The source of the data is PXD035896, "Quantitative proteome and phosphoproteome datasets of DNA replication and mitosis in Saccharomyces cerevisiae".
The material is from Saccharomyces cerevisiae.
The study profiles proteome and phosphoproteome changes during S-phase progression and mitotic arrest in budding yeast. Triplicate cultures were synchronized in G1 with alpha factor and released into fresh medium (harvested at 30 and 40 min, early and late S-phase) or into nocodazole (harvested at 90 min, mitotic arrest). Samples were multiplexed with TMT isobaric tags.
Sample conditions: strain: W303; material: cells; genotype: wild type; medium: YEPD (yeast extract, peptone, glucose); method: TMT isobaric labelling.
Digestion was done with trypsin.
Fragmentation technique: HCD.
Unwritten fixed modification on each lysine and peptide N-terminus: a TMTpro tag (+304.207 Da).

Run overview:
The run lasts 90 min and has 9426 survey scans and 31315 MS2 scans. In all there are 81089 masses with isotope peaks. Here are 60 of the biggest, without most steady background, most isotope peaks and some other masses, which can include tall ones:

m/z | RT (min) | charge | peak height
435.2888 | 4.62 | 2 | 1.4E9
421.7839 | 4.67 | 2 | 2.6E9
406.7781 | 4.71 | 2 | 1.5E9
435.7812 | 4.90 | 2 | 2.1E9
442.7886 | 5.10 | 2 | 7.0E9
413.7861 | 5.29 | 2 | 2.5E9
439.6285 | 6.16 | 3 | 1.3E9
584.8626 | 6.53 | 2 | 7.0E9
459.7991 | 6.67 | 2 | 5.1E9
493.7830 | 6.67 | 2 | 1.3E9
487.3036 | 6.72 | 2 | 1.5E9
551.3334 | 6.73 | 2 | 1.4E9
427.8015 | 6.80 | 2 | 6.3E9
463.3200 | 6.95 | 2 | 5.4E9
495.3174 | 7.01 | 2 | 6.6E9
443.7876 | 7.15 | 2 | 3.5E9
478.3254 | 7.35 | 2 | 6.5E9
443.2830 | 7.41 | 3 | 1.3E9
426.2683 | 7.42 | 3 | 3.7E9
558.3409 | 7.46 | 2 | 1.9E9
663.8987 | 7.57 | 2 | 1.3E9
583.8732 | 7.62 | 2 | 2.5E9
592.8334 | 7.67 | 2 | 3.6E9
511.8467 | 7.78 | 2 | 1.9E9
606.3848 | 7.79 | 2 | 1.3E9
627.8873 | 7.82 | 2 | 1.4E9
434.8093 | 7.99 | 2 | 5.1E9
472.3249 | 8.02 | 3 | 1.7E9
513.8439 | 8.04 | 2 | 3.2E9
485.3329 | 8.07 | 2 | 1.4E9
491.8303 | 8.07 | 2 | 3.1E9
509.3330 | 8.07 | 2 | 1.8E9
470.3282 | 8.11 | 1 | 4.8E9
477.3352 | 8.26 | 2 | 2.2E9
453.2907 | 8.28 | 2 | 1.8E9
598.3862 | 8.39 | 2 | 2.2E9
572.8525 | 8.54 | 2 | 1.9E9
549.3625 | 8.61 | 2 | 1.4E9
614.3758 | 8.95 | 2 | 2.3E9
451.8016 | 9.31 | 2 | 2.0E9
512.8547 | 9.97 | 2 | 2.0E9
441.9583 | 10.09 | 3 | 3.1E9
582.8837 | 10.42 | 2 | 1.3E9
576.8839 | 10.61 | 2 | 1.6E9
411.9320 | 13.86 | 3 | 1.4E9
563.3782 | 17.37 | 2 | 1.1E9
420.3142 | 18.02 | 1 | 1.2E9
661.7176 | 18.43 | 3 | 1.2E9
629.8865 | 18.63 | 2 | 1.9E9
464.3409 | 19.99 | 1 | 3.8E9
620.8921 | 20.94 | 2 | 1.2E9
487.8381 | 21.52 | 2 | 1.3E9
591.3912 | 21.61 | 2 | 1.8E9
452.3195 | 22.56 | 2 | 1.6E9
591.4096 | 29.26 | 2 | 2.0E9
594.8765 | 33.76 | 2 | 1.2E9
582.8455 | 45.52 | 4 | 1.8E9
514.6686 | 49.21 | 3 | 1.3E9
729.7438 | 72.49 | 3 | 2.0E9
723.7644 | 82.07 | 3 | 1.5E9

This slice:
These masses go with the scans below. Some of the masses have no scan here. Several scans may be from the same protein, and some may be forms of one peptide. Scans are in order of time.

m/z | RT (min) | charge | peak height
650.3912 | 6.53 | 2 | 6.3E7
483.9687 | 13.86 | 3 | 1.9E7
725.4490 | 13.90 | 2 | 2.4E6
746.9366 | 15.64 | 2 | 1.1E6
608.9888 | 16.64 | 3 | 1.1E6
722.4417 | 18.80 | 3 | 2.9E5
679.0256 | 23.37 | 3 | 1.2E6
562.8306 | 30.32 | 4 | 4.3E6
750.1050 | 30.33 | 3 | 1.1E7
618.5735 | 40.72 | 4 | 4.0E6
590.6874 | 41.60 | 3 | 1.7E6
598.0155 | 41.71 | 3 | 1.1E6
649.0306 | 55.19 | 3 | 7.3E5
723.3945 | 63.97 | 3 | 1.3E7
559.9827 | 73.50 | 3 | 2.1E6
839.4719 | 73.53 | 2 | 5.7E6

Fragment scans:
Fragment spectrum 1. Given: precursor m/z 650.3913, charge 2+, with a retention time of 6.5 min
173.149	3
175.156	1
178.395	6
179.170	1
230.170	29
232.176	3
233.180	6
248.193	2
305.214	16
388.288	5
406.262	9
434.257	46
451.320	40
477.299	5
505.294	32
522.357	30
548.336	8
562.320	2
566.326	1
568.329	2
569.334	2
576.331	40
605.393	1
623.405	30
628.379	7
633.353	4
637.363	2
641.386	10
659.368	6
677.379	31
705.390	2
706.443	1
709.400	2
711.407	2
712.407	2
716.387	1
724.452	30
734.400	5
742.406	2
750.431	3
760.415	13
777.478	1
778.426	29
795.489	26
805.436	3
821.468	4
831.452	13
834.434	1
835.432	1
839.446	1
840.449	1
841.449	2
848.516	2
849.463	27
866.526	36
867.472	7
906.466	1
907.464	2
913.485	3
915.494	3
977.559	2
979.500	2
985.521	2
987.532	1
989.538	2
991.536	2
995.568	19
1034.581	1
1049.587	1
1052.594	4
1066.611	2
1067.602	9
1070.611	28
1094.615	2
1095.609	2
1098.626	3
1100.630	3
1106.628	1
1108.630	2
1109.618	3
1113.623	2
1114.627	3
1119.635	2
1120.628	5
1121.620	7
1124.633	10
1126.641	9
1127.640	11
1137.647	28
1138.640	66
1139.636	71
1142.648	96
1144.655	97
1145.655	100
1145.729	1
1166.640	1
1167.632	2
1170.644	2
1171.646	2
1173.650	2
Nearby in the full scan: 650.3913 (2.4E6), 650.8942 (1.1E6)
Rank 1: EAATTAK (confidence 0.99)
Assigned peaks:
305.21	cleaved tag
406.26	a1
434.26	b1
451.32	y1
477.30	a2
505.29	b2
522.36	y2
548.34	a3
576.33	b3
605.39	y3-H2O
623.41	y3
641.39	precursor-H2O++
659.37	b4-H2O
677.38	b4
706.44	y4-H2O
724.45	y4
750.43	a5
760.42	b5-H2O
777.48	y5-H2O
778.43	b5
795.49	y5
821.47	a6
831.45	b6-H2O
848.52	y6-H2O
849.46	b6
866.53	y6

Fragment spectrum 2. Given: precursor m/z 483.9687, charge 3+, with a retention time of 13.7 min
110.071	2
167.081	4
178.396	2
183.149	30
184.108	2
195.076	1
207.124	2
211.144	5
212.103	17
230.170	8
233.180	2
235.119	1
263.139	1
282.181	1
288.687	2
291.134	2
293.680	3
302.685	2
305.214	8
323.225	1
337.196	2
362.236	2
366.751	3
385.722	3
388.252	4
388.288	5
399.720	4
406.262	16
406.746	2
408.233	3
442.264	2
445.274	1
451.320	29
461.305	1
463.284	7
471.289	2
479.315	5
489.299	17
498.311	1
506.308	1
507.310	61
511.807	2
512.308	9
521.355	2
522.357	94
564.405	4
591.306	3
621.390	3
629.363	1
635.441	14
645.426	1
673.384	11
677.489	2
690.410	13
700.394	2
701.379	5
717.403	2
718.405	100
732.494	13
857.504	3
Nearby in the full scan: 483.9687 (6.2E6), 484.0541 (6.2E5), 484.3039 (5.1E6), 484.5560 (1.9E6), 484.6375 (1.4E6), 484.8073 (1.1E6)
Rank 1: TTPNPIAK (confidence 0.99)
Assigned peaks:
183.15	PI-CO internal
184.11	PN-CO internal
211.14	PI internal
212.10	PN internal
282.18	PIA internal
305.21	cleaved tag
366.75	y4++
406.26	b1
451.32	y1
479.32	a2
489.30	b2-H2O
507.31	b2
522.36	y2
635.44	y3
690.41	a4
700.39	b4-H2O
701.38	b4-NH3
718.41	b4
732.49	y4

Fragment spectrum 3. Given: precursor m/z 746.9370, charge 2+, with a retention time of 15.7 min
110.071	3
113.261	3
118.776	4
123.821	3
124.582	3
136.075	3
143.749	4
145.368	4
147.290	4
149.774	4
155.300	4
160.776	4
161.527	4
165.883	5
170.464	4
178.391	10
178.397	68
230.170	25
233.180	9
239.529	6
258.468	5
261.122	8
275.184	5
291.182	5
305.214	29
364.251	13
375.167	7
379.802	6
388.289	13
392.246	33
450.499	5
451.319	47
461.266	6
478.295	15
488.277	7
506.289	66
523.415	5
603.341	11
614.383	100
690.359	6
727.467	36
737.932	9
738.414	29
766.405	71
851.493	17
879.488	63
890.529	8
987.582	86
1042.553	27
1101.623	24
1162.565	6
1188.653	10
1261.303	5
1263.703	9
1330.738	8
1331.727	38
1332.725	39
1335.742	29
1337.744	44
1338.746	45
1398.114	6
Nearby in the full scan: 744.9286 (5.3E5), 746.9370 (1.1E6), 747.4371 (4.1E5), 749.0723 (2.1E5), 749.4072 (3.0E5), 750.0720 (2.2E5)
Rank 1: SNPYIYK (confidence 0.99)
Assigned peaks:
136.08	imm(Y)
261.12	PY internal
305.21	cleaved tag
364.25	a1
375.17	NPY internal
392.25	b1
451.32	y1
478.30	a2
488.28	b2-H2O
506.29	b2
603.34	b3
614.38	y2
727.47	y3
737.93	precursor-H2O++
738.41	a4
766.41	b4
851.49	a5
879.49	b5
890.53	y4
987.58	y5
1042.55	b6
1101.62	y6

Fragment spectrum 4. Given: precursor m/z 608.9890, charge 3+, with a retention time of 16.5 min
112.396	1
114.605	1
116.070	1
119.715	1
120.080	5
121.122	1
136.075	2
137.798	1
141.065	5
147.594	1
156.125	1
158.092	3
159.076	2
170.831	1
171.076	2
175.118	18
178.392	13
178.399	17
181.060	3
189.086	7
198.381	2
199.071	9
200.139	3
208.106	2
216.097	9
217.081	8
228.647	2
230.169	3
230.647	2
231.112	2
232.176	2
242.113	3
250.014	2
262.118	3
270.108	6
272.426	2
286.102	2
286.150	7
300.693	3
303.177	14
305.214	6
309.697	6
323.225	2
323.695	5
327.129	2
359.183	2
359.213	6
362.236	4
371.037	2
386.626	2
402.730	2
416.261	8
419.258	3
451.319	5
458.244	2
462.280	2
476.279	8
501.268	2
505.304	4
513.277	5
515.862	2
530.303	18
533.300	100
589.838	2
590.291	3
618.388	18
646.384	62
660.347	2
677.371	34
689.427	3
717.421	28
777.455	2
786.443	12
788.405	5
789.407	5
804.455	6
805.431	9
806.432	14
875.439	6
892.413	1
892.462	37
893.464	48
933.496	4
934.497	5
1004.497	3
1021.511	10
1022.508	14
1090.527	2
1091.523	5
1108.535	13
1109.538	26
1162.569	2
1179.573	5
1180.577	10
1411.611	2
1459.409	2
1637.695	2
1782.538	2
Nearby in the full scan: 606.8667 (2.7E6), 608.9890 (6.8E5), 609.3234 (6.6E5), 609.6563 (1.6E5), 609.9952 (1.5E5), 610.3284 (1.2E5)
Rank 1: GGGGIASESQFNLQR (confidence 0.99)
Assigned peaks:
120.08	imm(F)
141.07	AS-H2O internal
158.09	y1-NH3
159.08	AS internal
175.12	y1
189.09	SE-CO internal
199.07	SE-H2O internal
216.10	SQ internal
217.08	SE internal
262.12	FN internal
286.15	y2-NH3
303.18	y2
305.21	cleaved tag
362.24	b1
416.26	y3
419.26	b2
476.28	b3
505.30	a4
513.28	y4-NH3
530.30	y4
533.30	b4
590.29	y10++
618.39	a5
646.38	b5
660.35	y5-NH3
677.37	y5
689.43	a6
717.42	b6
786.44	b7-H2O
788.41	y6-NH3
789.41	y6-NH3 isotope
804.46	b7
805.43	y6
875.44	y7-NH3
892.46	y7
933.50	b8
934.50	b8 isotope
1021.51	y8
1090.53	y9-H2O
1108.54	y9
1179.57	y10

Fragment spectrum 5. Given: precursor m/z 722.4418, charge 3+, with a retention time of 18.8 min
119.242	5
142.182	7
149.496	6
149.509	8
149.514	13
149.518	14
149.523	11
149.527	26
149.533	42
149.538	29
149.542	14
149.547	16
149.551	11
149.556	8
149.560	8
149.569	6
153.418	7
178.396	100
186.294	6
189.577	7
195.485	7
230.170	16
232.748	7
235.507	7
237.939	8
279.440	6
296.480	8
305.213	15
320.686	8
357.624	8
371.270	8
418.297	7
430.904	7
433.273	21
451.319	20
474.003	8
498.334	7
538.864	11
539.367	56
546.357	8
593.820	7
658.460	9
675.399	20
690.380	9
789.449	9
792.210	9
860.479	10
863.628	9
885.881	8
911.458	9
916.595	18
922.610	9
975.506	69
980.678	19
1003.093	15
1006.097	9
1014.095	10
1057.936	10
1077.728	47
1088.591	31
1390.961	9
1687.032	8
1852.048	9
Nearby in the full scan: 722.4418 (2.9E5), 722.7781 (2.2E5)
Rank 1: QIENADLPPKK (confidence 0.99)
Assigned peaks:
305.21	cleaved tag
433.27	b1
451.32	y1
539.37	y4++
546.36	b2
675.40	b3
789.45	b4
860.48	b5
975.51	b6
980.68	y3
1077.73	y4
1088.59	b7

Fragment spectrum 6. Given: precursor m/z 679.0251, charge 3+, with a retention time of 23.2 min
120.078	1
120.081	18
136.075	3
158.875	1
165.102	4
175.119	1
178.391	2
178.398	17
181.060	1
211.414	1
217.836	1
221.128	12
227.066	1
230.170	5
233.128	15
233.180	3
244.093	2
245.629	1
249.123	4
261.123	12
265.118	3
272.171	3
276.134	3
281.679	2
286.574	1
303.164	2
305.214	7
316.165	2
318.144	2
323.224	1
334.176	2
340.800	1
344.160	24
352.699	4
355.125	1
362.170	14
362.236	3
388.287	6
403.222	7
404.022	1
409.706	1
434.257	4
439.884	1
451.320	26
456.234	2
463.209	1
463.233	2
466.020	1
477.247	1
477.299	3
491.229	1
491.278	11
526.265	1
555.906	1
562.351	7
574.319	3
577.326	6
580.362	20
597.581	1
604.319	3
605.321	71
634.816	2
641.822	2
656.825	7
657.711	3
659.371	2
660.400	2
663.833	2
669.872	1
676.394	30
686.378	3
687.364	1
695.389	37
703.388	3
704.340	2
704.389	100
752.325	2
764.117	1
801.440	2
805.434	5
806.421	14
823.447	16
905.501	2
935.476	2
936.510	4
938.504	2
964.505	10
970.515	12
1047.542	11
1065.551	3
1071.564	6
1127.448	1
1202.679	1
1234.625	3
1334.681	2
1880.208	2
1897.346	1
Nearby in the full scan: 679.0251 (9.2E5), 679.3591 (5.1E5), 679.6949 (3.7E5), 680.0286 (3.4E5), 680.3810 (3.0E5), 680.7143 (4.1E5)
Rank 1: GENVPYTFQDEK (confidence 0.99)
Assigned peaks:
120.08	imm(F)
136.08	imm(Y)
221.13	TF-CO internal
233.13	PY-CO internal
244.09	EN internal
249.12	TF internal
261.12	PY internal
265.12	YT internal
276.13	FQ internal
281.68	y2-H2O++
305.21	cleaved tag
344.16	PYT-H2O internal
362.17	PYT internal
362.24	b1
403.22	y4-H2O++
451.32	y1
477.25	y5-NH3++
491.28	b2
562.35	y2-H2O
577.33	a3
580.36	y2
605.32	b3
676.39	a4
686.38	b4-H2O
687.36	b4-NH3
695.39	y3
704.39	b4
752.33	PYTFQD internal
801.44	b5
805.43	y4-H2O
806.42	y4-NH3
823.45	y4
936.51	a6
964.51	b6
970.52	y5
1047.54	b7-H2O
1065.55	b7
1071.56	y6
1234.63	y7

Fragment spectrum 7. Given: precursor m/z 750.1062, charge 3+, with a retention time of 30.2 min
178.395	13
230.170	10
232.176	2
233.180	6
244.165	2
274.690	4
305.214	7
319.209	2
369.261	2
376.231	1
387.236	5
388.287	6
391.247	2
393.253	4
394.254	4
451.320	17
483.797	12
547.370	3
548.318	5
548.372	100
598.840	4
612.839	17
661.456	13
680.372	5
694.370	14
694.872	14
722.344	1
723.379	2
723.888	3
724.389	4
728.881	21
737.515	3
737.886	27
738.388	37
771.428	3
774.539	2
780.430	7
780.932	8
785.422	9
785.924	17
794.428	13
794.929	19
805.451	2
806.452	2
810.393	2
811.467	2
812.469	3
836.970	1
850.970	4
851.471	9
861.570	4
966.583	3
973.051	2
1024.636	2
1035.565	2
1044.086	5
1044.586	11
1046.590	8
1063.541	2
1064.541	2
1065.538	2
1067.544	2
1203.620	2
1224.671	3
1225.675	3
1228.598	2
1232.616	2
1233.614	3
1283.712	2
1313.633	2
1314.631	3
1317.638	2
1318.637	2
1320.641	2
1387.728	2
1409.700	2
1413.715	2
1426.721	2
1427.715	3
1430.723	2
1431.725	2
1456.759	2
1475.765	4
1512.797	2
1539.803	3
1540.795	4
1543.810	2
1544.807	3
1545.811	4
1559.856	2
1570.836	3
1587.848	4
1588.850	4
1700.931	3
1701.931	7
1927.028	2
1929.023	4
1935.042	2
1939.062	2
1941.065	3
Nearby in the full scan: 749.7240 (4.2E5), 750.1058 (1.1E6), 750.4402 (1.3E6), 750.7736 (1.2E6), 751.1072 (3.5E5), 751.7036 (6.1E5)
Rank 1: KNDEEYSLLPK (confidence 0.99)
Assigned peaks:
274.69	y2++
305.21	cleaved tag
369.26	b1++
451.32	y1
483.80	b3++
548.32	b4++
548.37	y2
612.84	b5++
661.46	y3
694.37	b6++
694.87	b6++ isotope
728.88	b7-H2O++
737.52	b1
737.89	b7++
738.39	b7++ isotope
774.54	y4
785.42	b8-H2O++
785.92	b8-H2O++ isotope
794.43	b8++
794.93	b8++ isotope
850.97	b9++
861.57	y5
966.58	b3
1024.64	y6
1224.67	b5
1225.68	b5 isotope
1387.73	b6
1456.76	b7-H2O
1559.86	a8
1570.84	b8-NH3
1587.85	b8
1588.85	b8 isotope
1700.93	b9

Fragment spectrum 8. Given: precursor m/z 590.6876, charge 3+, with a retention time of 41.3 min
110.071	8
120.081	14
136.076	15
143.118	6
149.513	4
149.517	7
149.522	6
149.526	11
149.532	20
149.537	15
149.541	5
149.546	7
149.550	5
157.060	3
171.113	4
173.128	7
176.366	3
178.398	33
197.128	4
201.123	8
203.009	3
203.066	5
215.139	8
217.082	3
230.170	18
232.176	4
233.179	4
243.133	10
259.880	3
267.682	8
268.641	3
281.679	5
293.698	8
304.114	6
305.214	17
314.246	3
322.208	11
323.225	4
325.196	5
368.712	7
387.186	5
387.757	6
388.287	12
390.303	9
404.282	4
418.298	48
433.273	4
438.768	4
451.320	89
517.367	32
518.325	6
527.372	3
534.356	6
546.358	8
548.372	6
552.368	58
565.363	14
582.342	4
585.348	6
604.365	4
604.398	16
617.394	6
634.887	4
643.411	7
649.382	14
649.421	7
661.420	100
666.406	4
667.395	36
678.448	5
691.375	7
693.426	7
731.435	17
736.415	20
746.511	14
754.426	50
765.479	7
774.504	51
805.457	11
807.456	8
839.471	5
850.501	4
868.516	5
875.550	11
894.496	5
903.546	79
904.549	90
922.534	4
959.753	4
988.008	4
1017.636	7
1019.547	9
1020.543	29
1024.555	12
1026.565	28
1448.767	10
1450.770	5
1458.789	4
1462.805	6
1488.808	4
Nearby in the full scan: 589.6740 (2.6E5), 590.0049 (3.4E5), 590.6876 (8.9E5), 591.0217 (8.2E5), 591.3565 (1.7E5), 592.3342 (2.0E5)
Rank 1: IVSGLELSDTK (confidence 0.99)
Assigned peaks:
143.12	GL-CO internal
171.11	GL internal
173.13	LS-CO internal
201.12	LS internal
203.07	SD internal
215.14	LE-CO internal
217.08	DT internal
243.13	LE internal
267.68	y2-H2O++
304.11	SDT internal
305.21	cleaved tag
325.20	y3-H2O++
368.71	y4-H2O++
387.19	SGLE internal
390.30	a1
418.30	b1
451.32	y1
517.37	b2
534.36	y2-H2O
552.37	y2
604.40	b3
643.41	b4-H2O
649.38	y3-H2O
661.42	b4
667.40	y3
736.42	y4-H2O
746.51	a5
754.43	y4
774.50	b5
875.55	a6
903.55	b6
904.55	b6 isotope

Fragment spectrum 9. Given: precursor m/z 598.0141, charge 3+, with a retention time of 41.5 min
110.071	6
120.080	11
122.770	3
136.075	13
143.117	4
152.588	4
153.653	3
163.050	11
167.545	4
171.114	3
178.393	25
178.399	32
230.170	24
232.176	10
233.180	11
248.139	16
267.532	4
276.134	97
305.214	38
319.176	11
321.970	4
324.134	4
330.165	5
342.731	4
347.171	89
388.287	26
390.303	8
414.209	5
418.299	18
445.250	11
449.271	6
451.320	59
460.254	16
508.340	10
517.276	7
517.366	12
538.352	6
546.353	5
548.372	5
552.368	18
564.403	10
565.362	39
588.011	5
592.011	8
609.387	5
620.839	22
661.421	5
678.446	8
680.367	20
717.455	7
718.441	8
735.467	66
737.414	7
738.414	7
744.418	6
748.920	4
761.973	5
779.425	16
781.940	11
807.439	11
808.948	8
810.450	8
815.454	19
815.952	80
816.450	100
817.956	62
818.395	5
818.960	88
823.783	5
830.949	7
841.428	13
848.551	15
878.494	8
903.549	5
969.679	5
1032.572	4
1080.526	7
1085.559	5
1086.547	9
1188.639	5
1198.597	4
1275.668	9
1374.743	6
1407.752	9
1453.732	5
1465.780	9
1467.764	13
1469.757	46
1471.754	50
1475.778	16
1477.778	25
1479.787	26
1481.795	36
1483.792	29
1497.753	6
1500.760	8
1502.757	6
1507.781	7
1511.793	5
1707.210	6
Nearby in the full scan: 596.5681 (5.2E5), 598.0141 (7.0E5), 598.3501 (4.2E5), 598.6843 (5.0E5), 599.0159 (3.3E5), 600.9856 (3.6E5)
Rank 1: IVSGLELSDTK with a sodium ion in place of a proton (+21.982 Da); the site is not settled (confidence 0.40) / another sequence or form (confidence 0.60)
Assigned peaks:
305.21	cleaved tag
390.30	a1
418.30	b1
445.25	y5++
451.32	y1
517.37	b2
552.37	y2
592.01	precursor-H2O+++
661.42	b4
903.55	b6
1188.64	y8
1275.67	y9
1374.74	y10

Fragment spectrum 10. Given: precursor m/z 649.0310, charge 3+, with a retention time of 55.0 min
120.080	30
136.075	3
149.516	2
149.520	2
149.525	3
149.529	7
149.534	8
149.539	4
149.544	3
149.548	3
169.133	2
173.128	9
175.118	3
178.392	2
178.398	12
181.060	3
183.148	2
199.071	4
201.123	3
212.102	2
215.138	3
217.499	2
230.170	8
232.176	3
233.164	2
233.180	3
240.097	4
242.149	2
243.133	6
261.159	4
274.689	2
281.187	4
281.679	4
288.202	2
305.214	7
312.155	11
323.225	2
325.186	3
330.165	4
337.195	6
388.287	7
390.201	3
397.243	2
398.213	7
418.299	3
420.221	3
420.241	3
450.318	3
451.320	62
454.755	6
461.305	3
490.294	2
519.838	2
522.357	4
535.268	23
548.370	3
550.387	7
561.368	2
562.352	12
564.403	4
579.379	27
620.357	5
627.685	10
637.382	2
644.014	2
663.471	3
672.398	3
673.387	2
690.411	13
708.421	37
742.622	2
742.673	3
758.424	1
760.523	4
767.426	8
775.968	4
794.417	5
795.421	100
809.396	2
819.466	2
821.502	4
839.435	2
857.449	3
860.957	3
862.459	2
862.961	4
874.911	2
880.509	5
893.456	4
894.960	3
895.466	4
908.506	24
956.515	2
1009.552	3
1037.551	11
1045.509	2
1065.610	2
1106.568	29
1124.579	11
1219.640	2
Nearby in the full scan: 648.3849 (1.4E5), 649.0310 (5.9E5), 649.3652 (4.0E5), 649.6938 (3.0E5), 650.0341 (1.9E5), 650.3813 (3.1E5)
Rank 1: DDIFLESIEQK (confidence 0.99)
Assigned peaks:
120.08	imm(F)
173.13	SI-CO internal
201.12	SI internal
215.14	LE-CO internal
233.16	IF-CO internal
243.13	LE internal
261.16	IF internal
281.68	y2-NH3++
305.21	cleaved tag
312.16	LES-H2O internal
330.17	LES internal
390.20	FLE internal
420.24	b1
451.32	y1
535.27	b2
561.37	y2-H2O
562.35	y2-NH3
579.38	y2
620.36	a3
690.41	y3-H2O
708.42	y3
767.43	a4
795.42	b4
821.50	y4
880.51	a5
908.51	b5
1009.55	a6
1037.55	b6
1106.57	b7-H2O
1124.58	b7

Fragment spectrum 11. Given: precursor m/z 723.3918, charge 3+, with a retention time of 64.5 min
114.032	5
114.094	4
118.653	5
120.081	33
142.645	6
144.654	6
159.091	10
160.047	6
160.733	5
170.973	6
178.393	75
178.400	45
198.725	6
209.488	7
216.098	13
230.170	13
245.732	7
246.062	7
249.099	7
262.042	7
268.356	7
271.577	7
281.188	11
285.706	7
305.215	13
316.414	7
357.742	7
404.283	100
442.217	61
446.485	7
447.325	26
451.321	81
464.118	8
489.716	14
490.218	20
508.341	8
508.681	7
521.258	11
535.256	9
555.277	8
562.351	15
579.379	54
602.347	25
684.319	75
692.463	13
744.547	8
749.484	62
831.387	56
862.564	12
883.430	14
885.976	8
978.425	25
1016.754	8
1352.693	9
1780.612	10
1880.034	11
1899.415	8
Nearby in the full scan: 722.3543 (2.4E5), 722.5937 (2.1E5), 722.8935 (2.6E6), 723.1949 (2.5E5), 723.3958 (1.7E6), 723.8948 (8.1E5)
Rank 1: unidentified

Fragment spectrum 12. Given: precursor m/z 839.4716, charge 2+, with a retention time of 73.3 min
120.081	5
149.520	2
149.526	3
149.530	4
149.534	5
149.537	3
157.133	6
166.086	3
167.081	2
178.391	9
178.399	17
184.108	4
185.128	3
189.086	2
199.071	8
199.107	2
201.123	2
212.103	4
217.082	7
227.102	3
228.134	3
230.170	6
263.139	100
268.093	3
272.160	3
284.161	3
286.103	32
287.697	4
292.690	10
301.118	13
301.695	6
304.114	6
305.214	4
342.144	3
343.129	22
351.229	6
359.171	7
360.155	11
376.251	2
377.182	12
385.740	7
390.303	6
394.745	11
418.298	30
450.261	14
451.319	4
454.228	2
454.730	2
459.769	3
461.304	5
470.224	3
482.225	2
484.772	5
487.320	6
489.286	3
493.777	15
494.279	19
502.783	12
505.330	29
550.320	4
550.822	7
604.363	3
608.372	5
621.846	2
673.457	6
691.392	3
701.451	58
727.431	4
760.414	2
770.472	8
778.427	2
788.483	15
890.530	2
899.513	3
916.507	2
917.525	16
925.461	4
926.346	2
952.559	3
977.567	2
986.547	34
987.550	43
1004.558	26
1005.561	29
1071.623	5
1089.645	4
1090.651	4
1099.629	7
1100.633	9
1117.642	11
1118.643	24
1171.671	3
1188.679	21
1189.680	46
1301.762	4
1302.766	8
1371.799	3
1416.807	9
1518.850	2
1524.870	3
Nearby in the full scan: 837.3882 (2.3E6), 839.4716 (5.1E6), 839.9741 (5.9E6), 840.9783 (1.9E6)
Rank 1: ISPVSESLAINPF (confidence 0.99)
Assigned peaks:
120.08	imm(F)
157.13	LA-CO internal
166.09	y1
184.11	NP-CO internal
185.13	LA internal
189.09	SE-CO internal
199.07	SE-H2O internal
201.12	SL internal
212.10	NP internal
217.08	SE internal
228.13	IN internal
263.14	y2
272.16	SLA internal
284.16	SPV internal
286.10	SES-H2O internal
304.11	SES internal
305.21	cleaved tag
359.17	y3-H2O
360.16	y3-NH3
377.18	y3
390.30	a1
418.30	b1
487.32	b2-H2O
505.33	b2
673.46	a4
701.45	b4
770.47	b5-H2O
788.48	b5
899.51	b6-H2O
917.53	b6
986.55	b7-H2O
1004.56	b7
1005.56	b7 isotope
1089.65	a8
1090.65	a8 isotope
1099.63	b8-H2O
1100.63	b8-H2O isotope
1117.64	b8
1188.68	b9
1301.76	b10

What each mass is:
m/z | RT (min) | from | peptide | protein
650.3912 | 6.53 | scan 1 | EAATTAK | TIM13
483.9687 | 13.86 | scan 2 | TTPNPIAK | TIM13
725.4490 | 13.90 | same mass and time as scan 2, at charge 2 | TTPNPIAK | TIM13
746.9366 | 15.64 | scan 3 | SNPYIYK | PRP11
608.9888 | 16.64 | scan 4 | GGGGIASESQFNLQR | PRP11
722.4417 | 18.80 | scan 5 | QIENADLPPKK | END3
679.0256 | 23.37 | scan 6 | GENVPYTFQDEK | PRP11
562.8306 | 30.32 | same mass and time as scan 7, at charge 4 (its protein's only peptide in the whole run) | KNDEEYSLLPK | SPT2 (rests on one peptide)
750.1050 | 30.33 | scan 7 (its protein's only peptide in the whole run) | KNDEEYSLLPK | SPT2 (rests on one peptide)
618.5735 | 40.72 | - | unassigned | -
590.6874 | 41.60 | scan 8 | IVSGLELSDTK | PRP11
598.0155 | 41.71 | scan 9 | IVSGLELSDTK with a sodium ion in place of a proton (+21.982 Da) (unlocalised) (only a guess) | PRP11, if the peptide is right
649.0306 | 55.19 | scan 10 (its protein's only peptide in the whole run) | DDIFLESIEQK | BNI4 (rests on one peptide)
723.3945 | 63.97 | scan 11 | unassigned | -
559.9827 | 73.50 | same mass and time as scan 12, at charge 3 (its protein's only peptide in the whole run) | ISPVSESLAINPF | GFD1 (rests on one peptide)
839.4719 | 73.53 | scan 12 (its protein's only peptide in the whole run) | ISPVSESLAINPF | GFD1 (rests on one peptide)

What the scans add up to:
- Scans 1 and 2: 2 peptides of Mitochondrial import inner membrane translocase subunit TIM13 (TIM13, P53299). These scans cover residues 17-31 of its 105 residues.
- Scans 3, 4, 6 and 8: 4 peptides of Pre-mRNA-splicing factor PRP11 (PRP11, Q07350). These scans cover residues 12-26, 37-48, 54-60 and 182-192 of its 266 residues. Scan 9 may belong here too.